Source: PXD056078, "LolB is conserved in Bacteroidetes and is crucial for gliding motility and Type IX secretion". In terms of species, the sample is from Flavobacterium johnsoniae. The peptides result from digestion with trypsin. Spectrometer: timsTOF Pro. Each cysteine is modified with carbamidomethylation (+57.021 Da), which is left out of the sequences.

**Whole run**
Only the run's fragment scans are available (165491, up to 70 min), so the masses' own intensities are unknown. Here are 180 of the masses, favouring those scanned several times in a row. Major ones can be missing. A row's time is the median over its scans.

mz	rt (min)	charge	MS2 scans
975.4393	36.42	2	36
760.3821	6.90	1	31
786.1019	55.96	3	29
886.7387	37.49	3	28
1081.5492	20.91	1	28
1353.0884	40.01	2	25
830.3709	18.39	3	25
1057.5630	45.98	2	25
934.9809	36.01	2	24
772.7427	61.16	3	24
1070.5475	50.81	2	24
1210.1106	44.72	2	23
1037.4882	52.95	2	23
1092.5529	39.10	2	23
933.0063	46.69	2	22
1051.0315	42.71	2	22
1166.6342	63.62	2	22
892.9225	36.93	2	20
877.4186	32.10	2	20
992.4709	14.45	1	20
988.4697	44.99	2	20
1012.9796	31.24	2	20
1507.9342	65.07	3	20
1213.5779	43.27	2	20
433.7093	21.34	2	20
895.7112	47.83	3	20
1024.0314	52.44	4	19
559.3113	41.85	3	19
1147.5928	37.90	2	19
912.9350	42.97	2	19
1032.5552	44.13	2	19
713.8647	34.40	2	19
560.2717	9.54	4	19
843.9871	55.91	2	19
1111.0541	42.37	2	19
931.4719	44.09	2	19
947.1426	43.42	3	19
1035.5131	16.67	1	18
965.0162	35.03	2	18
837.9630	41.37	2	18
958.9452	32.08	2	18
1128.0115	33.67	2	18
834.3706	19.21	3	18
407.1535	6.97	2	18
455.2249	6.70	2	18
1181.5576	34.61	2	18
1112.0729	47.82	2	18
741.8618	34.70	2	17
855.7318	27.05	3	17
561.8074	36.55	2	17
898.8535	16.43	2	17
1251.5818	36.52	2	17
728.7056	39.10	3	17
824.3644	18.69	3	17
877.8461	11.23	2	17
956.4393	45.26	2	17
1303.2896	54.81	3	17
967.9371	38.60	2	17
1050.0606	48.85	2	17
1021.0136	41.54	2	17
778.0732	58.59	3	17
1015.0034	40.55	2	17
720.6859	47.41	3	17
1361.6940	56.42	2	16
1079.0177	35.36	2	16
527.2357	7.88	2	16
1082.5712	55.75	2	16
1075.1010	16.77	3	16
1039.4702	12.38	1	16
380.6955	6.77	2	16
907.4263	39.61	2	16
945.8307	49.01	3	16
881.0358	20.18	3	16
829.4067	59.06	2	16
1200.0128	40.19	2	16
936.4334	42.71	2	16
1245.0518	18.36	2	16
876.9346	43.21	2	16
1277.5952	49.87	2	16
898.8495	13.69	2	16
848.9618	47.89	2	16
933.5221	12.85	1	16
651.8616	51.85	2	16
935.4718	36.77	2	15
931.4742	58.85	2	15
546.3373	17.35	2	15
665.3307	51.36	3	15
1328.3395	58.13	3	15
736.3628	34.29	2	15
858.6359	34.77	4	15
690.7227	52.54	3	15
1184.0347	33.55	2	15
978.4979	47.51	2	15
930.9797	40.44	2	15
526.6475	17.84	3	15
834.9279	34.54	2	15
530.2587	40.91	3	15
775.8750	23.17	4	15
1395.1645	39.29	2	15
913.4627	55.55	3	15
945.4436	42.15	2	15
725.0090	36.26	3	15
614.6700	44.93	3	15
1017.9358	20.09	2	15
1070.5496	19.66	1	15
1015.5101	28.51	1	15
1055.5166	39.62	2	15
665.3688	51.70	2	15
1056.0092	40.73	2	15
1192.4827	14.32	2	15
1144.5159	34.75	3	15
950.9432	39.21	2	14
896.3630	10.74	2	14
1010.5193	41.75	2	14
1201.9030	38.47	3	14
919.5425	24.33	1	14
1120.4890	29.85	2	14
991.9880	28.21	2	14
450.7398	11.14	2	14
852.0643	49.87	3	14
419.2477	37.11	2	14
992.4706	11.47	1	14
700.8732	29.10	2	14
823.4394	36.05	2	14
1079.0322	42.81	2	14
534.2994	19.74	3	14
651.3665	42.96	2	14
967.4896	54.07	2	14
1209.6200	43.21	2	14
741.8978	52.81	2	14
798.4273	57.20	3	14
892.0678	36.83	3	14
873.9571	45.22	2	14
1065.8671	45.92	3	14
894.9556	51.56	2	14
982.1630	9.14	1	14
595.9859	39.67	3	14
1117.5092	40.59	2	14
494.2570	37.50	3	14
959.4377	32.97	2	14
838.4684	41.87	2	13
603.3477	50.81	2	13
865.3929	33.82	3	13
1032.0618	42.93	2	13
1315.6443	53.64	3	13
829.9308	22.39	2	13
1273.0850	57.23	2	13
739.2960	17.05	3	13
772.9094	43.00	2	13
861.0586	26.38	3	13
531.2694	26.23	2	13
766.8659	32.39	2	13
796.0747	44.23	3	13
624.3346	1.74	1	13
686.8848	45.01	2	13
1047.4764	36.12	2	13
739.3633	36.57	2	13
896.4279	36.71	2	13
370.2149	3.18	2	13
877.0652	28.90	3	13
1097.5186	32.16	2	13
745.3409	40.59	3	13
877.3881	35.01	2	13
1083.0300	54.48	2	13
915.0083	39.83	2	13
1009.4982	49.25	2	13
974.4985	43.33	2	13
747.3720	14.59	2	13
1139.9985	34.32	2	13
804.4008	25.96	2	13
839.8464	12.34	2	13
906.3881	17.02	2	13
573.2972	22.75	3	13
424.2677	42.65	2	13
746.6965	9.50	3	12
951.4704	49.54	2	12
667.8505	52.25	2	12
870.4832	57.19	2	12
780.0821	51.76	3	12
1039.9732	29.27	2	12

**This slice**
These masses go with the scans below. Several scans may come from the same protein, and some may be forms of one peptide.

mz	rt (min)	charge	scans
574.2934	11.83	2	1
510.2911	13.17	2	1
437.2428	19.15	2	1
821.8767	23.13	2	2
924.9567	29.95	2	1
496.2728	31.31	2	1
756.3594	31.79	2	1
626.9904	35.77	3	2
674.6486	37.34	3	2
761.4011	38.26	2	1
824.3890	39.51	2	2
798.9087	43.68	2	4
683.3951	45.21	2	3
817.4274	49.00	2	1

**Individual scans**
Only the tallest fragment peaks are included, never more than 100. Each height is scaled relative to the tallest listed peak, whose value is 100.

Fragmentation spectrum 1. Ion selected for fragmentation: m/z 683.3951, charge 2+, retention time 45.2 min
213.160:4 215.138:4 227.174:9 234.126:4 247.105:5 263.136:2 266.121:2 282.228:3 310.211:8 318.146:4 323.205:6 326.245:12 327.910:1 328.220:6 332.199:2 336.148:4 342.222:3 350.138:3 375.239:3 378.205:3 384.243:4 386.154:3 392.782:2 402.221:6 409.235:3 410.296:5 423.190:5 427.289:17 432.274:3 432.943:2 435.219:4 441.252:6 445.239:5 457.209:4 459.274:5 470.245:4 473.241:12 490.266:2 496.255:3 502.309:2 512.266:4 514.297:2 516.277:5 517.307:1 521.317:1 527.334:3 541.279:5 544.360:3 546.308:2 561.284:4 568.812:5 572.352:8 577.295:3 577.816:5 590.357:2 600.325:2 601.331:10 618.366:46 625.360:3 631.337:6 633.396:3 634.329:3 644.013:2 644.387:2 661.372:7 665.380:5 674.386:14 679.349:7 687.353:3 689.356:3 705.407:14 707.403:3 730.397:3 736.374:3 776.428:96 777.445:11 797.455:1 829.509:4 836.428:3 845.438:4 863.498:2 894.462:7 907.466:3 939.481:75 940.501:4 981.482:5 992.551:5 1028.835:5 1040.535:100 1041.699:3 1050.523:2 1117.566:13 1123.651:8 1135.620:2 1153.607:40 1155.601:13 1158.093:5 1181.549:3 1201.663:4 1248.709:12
Peptide: VLLTYASPLFNK (confident, 99%)
Source protein: RagB/SusD domain protein (Fjoh_4094, A5FCG9)
Assigned peaks: b2 = 213.160, int. LT = 215.138, int. LL = 227.174, int. LLT-H2O = 310.211, b3 = 326.245, int. LLT = 328.220, int. LTY = 378.205, int. TYAS = 423.190, b4 = 427.289, y8^2 = 470.245, y9-NH3^2 = 512.266, y4 = 521.317, y10-NH3^2 = 568.812, b5-H2O = 572.352, b5 = 590.357, y5-NH3 = 601.331, y5 = 618.366, prec-H2O^2 = 674.386, y6 = 705.407, y7 = 776.428, y8 = 939.481, y9 = 1040.535, y10-H2O = 1135.620, y10 = 1153.607, b11-H2O = 1201.663, y11-H2O = 1248.709

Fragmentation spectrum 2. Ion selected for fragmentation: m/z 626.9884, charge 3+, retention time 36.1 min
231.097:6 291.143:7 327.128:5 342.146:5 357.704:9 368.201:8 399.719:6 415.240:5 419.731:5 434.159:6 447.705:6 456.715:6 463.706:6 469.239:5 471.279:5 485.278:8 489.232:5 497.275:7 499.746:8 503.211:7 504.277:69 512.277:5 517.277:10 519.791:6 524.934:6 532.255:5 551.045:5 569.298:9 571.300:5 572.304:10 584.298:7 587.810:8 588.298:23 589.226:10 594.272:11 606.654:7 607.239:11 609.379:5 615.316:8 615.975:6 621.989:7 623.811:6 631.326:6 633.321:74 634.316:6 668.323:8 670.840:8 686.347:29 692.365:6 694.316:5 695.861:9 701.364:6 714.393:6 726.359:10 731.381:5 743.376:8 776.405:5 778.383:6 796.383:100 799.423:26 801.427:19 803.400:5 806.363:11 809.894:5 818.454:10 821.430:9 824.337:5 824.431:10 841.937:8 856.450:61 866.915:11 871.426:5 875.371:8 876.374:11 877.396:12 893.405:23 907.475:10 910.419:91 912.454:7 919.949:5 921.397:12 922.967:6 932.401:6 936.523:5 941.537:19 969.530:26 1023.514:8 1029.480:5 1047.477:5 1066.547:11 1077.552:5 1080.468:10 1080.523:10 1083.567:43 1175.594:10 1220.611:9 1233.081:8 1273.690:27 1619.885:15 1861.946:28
Peptide: NDKLTGGLGLNYETLDR (confident, 99%)
Source protein: TonB-dependent receptor (Fjoh_0249, A5FND5)
Assigned peaks: int. ET = 231.097, b9-H2O^2 = 419.731, b10^2 = 485.278, y4 = 504.277, y9-NH3^2 = 532.255, b5 = 572.304, y10-H2O^2 = 588.298, y5-H2O = 615.316, y5 = 633.321, b7-H2O = 668.323, b7 = 686.347, y13-H2O^2 = 695.861, y6-H2O = 778.383, y6 = 796.383, b8 = 799.423, b9 = 856.450, y7-NH3 = 893.405, y7 = 910.419, a10 = 941.537, b10 = 969.530, y8 = 1023.514, b11-NH3 = 1066.547, y9 = 1080.523, b11 = 1083.567, y10-H2O = 1175.594

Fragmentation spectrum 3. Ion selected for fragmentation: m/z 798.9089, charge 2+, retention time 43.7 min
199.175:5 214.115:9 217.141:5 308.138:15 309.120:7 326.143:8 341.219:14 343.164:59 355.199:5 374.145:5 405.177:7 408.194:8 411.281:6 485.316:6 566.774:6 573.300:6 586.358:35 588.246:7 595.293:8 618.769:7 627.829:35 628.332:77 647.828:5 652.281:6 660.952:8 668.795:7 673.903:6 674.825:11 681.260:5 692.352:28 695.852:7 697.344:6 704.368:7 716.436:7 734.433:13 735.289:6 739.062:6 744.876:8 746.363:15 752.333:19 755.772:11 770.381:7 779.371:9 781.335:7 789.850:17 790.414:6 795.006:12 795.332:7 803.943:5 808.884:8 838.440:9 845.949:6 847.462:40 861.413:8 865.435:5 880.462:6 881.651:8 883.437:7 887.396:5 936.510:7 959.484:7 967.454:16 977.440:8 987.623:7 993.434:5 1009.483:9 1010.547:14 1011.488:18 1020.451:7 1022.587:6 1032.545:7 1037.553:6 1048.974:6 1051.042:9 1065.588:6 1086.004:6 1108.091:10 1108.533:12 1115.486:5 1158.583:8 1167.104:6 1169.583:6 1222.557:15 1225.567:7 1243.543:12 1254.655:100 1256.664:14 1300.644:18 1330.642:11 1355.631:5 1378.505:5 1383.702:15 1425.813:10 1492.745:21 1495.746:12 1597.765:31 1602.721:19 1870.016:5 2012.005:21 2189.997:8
Peptide: NVEPFYNFTIQPK (confident, 99%)
Source protein: TonB-dependent receptor (Fjoh_0249, A5FND5)
Assigned peaks: b2 = 214.115, b3 = 343.164, y3-NH3 = 355.199, int. PFY = 408.194, y4 = 485.316, y5 = 586.358, y10^2 = 627.829, y11^2 = 692.352, y7 = 847.462, b8-H2O = 993.434, y8 = 1010.547, b10 = 1225.567, y10 = 1254.655, y11 = 1383.702

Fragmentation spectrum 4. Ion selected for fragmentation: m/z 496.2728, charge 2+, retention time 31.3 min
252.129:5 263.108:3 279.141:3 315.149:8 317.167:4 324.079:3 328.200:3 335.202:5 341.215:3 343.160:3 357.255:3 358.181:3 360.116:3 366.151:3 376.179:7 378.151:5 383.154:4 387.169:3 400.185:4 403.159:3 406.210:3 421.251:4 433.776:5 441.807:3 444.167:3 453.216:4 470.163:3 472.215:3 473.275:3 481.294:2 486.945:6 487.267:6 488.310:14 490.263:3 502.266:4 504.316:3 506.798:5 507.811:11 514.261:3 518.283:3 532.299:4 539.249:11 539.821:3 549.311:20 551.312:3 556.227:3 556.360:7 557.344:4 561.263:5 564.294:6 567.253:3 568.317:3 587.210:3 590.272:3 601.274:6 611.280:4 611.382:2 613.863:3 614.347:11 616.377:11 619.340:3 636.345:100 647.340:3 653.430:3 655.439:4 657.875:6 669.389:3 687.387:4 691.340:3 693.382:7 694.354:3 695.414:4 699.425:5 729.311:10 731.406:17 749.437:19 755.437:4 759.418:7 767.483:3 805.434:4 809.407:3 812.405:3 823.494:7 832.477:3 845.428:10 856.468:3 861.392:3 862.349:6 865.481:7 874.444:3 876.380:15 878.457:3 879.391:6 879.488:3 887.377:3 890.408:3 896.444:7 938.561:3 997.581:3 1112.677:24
Peptide: GANLSQVFR (possible, 40%); else another sequence or form (possible, 60%)
Source protein: RagB/SusD domain protein (Fjoh_4094, A5FCG9), if the peptide is right
Assigned peaks: y3 = 421.251, prec-H2O^2 = 487.267, y4 = 549.311, y5 = 636.345, y6-H2O = 731.406, y6 = 749.437

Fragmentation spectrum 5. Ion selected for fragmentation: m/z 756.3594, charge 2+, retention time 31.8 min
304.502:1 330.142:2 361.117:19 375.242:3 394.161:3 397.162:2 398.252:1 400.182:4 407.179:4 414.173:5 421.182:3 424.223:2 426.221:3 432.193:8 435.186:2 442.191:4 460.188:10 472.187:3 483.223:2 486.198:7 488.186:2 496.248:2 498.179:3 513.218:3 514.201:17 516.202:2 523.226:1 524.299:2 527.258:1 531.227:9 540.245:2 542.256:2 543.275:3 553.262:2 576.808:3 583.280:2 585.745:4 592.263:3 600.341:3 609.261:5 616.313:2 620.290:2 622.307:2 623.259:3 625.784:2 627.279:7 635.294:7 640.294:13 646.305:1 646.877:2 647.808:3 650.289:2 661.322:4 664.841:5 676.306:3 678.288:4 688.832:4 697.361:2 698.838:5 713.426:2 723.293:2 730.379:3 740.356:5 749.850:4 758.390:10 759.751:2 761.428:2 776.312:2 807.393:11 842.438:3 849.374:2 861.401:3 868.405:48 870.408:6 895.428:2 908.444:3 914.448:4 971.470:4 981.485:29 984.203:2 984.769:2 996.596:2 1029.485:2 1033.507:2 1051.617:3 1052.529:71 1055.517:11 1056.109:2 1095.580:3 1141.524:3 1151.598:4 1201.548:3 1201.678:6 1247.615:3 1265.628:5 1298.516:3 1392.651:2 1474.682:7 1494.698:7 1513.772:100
Peptide: MDNVAIIDSENYK (confident, 99%)
Source protein: TonB-dependent receptor (Fjoh_0249, A5FND5)
Assigned peaks: b3 = 361.117, int. DNVA = 400.182, y3 = 424.223, a4 = 432.193, b4 = 460.188, b5-H2O = 513.218, b5-NH3 = 514.201, b5 = 531.227, y4 = 553.262, y5-NH3 = 623.259, b6-NH3 = 627.279, y5 = 640.294, b7-NH3 = 740.356, y7 = 868.405, y8 = 981.485, y9 = 1052.529, y10 = 1151.598, y11-H2O = 1247.615, y11 = 1265.628

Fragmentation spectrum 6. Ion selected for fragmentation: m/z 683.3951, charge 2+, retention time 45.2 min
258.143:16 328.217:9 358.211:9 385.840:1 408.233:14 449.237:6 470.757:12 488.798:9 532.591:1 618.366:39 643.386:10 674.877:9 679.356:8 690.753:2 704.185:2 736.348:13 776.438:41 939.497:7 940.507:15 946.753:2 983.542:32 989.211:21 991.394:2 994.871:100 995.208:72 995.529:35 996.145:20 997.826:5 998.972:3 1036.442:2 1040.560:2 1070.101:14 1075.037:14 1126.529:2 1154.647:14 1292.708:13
Same precursor as scan 1 and at about the same time. Shared peaks include scan 1's y5, y7 and y8.
Peptide: VLLTYASPLFNK (probable, 90%)
Source protein: RagB/SusD domain protein (Fjoh_4094, A5FCG9)
Assigned peaks: y5 = 618.366, b6-H2O = 643.386, prec-NH3^2 = 674.877, y7 = 776.438, y8 = 939.497, y9 = 1040.560

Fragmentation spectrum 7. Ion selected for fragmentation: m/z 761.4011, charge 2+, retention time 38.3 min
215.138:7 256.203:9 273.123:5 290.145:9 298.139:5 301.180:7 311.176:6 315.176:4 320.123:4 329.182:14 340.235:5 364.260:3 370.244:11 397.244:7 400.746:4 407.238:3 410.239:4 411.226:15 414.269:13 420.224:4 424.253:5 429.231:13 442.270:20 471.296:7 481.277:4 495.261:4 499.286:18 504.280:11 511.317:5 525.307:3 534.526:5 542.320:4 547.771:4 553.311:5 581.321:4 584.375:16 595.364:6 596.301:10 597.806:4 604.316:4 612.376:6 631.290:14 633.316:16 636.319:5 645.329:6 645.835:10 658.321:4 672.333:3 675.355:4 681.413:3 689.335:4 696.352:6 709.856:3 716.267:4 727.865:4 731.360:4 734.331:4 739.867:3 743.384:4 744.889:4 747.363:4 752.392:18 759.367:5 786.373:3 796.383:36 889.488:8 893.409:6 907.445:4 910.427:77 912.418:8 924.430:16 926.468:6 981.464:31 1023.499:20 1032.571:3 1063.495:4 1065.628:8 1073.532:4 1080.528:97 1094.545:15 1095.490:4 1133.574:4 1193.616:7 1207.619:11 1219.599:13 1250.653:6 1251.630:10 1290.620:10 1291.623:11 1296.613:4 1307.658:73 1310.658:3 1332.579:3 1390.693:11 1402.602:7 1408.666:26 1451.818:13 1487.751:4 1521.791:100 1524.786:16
Compared with scan 2, the neutral mass is about 357.16 Da lighter. The peaks in common include that scan's y4, y5, y6, y7, y8 and y9. Moved by the same mass: that scan's b7 to 329.182 (b4 here), b8 to 442.270 (b5 here), b9 to 499.286 (b6 here), b10 to 612.376 (b7 here).
Peptide: LTGGLGLNYETLDR (confident, 99%)
Source protein: TonB-dependent receptor (Fjoh_0249, A5FND5)
Assigned peaks: b2 = 215.138, y2-NH3 = 273.123, y2 = 290.145, b4-H2O = 311.176, b4 = 329.182, a5 = 414.269, b5-H2O = 424.253, b5 = 442.270, a6 = 471.296, b6-H2O = 481.277, b6 = 499.286, y4 = 504.280, a7 = 584.375, b7 = 612.376, y5 = 633.316, y12-H2O^2 = 645.329, y13-NH3^2 = 696.352, prec-H2O^2 = 752.392, y6 = 796.383, b9 = 889.488, y7-NH3 = 893.409, y7 = 910.427, y8 = 1023.499, y9-NH3 = 1063.495, y9 = 1080.528, y10 = 1193.616, y11 = 1250.653, y12-NH3 = 1290.620, y12-NH3 isotope = 1291.623, y12 = 1307.658, y13-H2O = 1390.693, prec = 1521.791

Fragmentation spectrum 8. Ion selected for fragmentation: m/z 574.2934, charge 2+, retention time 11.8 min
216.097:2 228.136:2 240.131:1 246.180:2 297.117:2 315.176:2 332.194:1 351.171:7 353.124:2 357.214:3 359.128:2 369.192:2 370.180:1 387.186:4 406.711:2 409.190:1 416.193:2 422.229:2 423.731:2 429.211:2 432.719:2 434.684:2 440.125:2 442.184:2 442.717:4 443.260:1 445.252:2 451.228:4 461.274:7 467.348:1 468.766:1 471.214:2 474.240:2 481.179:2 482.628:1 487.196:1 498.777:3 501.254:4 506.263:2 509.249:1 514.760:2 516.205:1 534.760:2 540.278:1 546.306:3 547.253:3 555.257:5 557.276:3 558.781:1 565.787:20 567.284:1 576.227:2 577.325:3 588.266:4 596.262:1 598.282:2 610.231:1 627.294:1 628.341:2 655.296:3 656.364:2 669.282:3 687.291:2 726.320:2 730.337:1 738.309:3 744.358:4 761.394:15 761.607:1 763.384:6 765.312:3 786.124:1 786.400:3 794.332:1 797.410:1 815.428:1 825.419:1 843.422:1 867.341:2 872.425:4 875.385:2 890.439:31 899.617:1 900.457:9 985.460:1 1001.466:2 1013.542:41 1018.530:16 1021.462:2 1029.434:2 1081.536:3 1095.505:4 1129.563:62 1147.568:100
Peptide: EKEWNSQVK (confident, 99%)
Source protein: TonB-dependent receptor (Fjoh_0249, A5FND5)
Assigned peaks: b2-H2O = 240.131, y2 = 246.180, y3-NH3 = 357.214, b3 = 387.186, int. NSQV = 429.211, y4-H2O = 443.260, y4 = 461.274, y8-NH3^2 = 501.254, b4-H2O = 555.257, y6-NH3 = 744.358, y6 = 761.394, y7-H2O = 872.425, y7 = 890.439, b8 = 1001.466, y8 = 1018.530, prec = 1147.568

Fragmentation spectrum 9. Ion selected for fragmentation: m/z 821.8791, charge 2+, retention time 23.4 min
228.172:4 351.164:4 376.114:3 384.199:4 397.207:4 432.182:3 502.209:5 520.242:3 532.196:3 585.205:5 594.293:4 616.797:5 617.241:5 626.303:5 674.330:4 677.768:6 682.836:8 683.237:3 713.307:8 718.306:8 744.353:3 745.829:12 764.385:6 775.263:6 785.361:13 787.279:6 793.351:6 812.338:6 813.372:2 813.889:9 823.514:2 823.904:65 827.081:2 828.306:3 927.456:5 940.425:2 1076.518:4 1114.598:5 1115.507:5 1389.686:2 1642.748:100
Peptide: YDNHSVYASQFSPK (probable, 90%)
Source protein: TonB-dependent receptor (Fjoh_0249, A5FND5)
Assigned peaks: b3-NH3 = 376.114, y11-H2O^2 = 616.797, b5 = 617.241, y12-NH3^2 = 674.330, y12^2 = 682.836, y7 = 764.385, prec-NH3^2 = 813.372, y8 = 927.456, prec = 1642.748

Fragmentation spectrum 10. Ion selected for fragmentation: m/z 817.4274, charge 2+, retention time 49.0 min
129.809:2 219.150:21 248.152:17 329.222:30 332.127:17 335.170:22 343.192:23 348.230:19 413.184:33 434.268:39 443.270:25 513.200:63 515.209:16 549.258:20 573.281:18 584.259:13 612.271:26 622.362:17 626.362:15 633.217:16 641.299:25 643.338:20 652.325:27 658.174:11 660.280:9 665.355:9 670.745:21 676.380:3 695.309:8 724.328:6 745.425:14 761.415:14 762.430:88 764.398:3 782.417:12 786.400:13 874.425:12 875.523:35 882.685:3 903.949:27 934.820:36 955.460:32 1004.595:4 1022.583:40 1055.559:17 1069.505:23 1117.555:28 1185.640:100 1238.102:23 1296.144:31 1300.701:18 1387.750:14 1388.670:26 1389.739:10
Peptide: FVSDYFITNLSISK (probable, 90%)
Source protein: TonB-dependent receptor (Fjoh_0249, A5FND5)
Assigned peaks: a2 = 219.150, y3-H2O = 329.222, y4 = 434.268, int. SDYF = 513.200, b5 = 612.271, y7 = 762.430, y8 = 875.523, b8-H2O = 955.460, y9-H2O = 1004.595, y9 = 1022.583, b9-H2O = 1069.505, y10 = 1185.640, y11 = 1300.701

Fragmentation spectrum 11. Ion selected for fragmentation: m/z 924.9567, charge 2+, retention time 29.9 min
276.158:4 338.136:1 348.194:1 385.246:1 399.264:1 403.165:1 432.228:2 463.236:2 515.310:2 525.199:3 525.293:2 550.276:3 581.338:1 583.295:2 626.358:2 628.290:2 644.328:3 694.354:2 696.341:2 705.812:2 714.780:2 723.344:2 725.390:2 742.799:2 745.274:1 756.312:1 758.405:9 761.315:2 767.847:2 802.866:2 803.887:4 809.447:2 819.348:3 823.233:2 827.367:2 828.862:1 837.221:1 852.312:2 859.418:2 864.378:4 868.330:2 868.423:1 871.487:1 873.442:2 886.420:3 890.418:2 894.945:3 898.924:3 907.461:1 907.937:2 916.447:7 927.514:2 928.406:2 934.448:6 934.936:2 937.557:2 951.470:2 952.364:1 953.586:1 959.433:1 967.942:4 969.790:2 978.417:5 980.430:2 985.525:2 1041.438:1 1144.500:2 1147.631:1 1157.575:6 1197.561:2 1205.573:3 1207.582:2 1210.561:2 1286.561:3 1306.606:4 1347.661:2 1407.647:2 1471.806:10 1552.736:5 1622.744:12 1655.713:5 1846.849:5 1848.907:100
Peptide: LLASGTTNLNSNNSWEK (confident, 99%)
Source protein: RagB/SusD domain protein (Fjoh_4094, A5FCG9)
Assigned peaks: y2 = 276.158, b4 = 385.246, int. SWE = 403.165, b6-H2O = 525.293, b7-H2O = 626.358, b8 = 758.405, y14-NH3^2 = 767.847, y15-H2O^2 = 802.866, y16-H2O^2 = 859.418, y7 = 864.378, y16^2 = 868.423, b9 = 871.487, prec-NH3^2 = 916.447, y8 = 978.417, b10 = 985.525, y10 = 1205.573, y11 = 1306.606, y12 = 1407.647, y15 = 1622.744, prec = 1848.907

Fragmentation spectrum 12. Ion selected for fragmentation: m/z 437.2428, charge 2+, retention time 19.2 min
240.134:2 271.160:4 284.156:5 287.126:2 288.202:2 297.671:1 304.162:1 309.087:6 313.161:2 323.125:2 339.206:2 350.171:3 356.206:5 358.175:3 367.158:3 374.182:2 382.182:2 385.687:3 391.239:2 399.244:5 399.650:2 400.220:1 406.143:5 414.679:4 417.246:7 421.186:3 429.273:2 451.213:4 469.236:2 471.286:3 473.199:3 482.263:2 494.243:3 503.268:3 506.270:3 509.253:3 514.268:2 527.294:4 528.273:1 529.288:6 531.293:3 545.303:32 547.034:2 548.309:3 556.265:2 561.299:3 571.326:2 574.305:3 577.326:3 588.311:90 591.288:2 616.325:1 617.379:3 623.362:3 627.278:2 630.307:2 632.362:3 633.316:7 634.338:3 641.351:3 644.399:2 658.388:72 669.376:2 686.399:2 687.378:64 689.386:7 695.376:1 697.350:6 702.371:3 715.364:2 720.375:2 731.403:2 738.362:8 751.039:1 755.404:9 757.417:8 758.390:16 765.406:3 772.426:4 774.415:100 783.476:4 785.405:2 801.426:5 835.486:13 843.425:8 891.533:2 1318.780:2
Peptide: VSVGNIER (confident, 99%)
Source protein: TonB-dependent receptor (Fjoh_0249, A5FND5)
Assigned peaks: y2 = 304.162, int. SVGN = 358.175, y3-NH3 = 400.220, y3 = 417.246, y4-NH3 = 514.268, y4 = 531.293, y5 = 588.311, y6-H2O = 669.376, y6 = 687.378, y7 = 774.415

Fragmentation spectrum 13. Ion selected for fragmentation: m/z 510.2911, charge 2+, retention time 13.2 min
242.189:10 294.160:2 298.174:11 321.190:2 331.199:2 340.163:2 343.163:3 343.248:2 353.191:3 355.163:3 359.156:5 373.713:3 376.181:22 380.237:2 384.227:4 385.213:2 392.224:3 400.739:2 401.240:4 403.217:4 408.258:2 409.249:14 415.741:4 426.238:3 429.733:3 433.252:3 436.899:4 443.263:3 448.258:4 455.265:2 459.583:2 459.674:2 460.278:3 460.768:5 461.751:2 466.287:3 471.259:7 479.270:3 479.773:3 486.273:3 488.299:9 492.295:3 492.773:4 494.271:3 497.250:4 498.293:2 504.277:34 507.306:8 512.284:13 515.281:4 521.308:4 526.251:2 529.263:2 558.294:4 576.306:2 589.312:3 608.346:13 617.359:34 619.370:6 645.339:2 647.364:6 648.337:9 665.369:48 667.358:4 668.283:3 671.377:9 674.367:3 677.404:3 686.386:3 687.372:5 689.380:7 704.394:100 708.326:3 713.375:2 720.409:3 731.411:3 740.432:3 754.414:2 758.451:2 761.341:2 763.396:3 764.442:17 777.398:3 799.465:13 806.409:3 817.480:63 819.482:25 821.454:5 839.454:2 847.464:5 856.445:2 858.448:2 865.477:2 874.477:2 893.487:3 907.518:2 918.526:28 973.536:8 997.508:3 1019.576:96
Peptide: TTLSIKNDK (likely, 70%); else TTLSLKNDK (unlikely, 30%)
The sequence fits with Ile and with Leu.
Source protein: TonB-dependent receptor (Fjoh_0249, A5FND5)
Assigned peaks for the leading candidate: b3-H2O = 298.174, y3-NH3 = 359.156, y3 = 376.181, b4-H2O = 385.213, b4 = 403.217, y7^2 = 409.249, int. SIKN = 443.263, int. IKND = 471.259, y4-H2O = 486.273, b5-H2O = 498.293, y4 = 504.277, y5 = 617.359, y6-H2O = 686.386, y6-NH3 = 687.372, y6 = 704.394, b7-H2O = 740.432, b7 = 758.451, y7-H2O = 799.465, y7 = 817.480, b8-NH3 = 856.445, y8 = 918.526, prec = 1019.576

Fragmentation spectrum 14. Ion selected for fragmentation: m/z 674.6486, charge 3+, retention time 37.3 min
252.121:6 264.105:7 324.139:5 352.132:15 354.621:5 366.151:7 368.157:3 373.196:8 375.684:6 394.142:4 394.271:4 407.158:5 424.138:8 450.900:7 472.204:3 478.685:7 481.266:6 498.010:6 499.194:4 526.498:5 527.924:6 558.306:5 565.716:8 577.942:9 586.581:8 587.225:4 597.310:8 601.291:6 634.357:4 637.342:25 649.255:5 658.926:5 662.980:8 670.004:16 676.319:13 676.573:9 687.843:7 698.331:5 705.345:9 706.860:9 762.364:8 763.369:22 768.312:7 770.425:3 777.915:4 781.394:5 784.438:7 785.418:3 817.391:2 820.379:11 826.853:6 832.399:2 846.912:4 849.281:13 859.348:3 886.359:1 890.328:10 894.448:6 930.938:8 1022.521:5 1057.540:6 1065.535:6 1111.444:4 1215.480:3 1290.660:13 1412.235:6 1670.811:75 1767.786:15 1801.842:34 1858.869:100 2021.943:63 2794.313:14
Peptide: YGMFDTNGNQILDKYDK (probable, 90%)
Source protein: TonB-dependent receptor (Fjoh_0249, A5FND5)
Assigned peaks: a3 = 324.139, b3 = 352.132, int. MFD = 394.142, b4 = 499.194, y10^2 = 597.310, y13^2 = 762.364, y6 = 781.394, y14 = 1670.811, y15 = 1801.842, y16 = 1858.869

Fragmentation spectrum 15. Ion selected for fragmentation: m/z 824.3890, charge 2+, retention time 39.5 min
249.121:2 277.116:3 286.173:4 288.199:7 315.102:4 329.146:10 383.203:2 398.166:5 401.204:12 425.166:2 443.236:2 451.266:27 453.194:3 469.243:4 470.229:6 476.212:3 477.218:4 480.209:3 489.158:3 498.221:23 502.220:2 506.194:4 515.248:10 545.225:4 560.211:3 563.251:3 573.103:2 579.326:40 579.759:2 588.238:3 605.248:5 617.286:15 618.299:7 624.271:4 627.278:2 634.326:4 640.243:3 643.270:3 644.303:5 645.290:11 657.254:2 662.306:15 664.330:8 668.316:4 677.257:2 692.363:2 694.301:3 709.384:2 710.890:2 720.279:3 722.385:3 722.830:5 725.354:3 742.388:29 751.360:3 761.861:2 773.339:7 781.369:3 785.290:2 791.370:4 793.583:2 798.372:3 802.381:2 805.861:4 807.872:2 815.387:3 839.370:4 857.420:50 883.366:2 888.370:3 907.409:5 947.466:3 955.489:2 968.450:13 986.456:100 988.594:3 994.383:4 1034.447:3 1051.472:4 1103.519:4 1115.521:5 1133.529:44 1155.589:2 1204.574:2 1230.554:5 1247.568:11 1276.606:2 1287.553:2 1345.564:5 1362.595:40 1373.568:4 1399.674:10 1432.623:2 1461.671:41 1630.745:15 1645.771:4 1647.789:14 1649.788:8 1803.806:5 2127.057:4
Peptide: SVVDNFEDYQYIR (confident, 99%)
Source protein: TonB-dependent receptor (Fjoh_0249, A5FND5)
Assigned peaks: int. FE-CO = 249.121, int. FE = 277.116, b3 = 286.173, y2 = 288.199, int. VDN = 329.146, b4 = 401.204, y3 = 451.266, int. VDNF = 476.212, b5-NH3 = 498.221, b5 = 515.248, y4 = 579.326, b6-H2O = 644.303, b6-NH3 = 645.290, b6 = 662.306, y11-NH3^2 = 722.830, y5-NH3 = 725.354, y5 = 742.388, b7-H2O = 773.339, b7 = 791.370, prec-H2O^2 = 815.387, y6 = 857.420, b8-H2O = 888.370, y7-H2O = 968.450, y7 = 986.456, y8-H2O = 1115.521, y8 = 1133.529, y9-NH3 = 1230.554, y9 = 1247.568, y10-NH3 = 1345.564, y10 = 1362.595, y11 = 1461.671

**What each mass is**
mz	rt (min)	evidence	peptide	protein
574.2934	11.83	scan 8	EKEWNSQVK	TonB-dependent receptor (A5FND5)
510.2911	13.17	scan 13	TTLSIKNDK (I or L uncertain)	TonB-dependent receptor (A5FND5)
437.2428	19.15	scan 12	VSVGNIER	TonB-dependent receptor (A5FND5)
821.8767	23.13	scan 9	YDNHSVYASQFSPK	TonB-dependent receptor (A5FND5)
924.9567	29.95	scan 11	LLASGTTNLNSNNSWEK	RagB/SusD domain protein (A5FCG9)
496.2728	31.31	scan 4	GANLSQVFR (only a guess)	RagB/SusD domain protein (A5FCG9), if the peptide is right
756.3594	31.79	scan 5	MDNVAIIDSENYK	TonB-dependent receptor (A5FND5)
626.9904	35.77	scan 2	NDKLTGGLGLNYETLDR	TonB-dependent receptor (A5FND5)
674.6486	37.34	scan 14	YGMFDTNGNQILDKYDK	TonB-dependent receptor (A5FND5)
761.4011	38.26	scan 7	LTGGLGLNYETLDR	TonB-dependent receptor (A5FND5)
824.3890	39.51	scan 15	SVVDNFEDYQYIR	TonB-dependent receptor (A5FND5)
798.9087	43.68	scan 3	NVEPFYNFTIQPK	TonB-dependent receptor (A5FND5)
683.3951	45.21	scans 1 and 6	VLLTYASPLFNK	RagB/SusD domain protein (A5FCG9)
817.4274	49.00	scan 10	FVSDYFITNLSISK	TonB-dependent receptor (A5FND5)

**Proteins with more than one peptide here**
- Scans 1, 6 and 11: 2 peptides of RagB/SusD domain protein (Fjoh_4094, A5FCG9). These scans cover residues 242-253 and 310-326 of its 666 residues. Scan 4 may belong here too.
- Scans 2, 3, 5, 7, 8, 9, 10, 12, 13, 14 and 15: 11 peptides of TonB-dependent receptor (Fjoh_0249, A5FND5). These scans cover residues 124-131, 215-227, 249-261, 266-274, 324-346, 380-393, 556-568 and 618-648 of its 688 residues.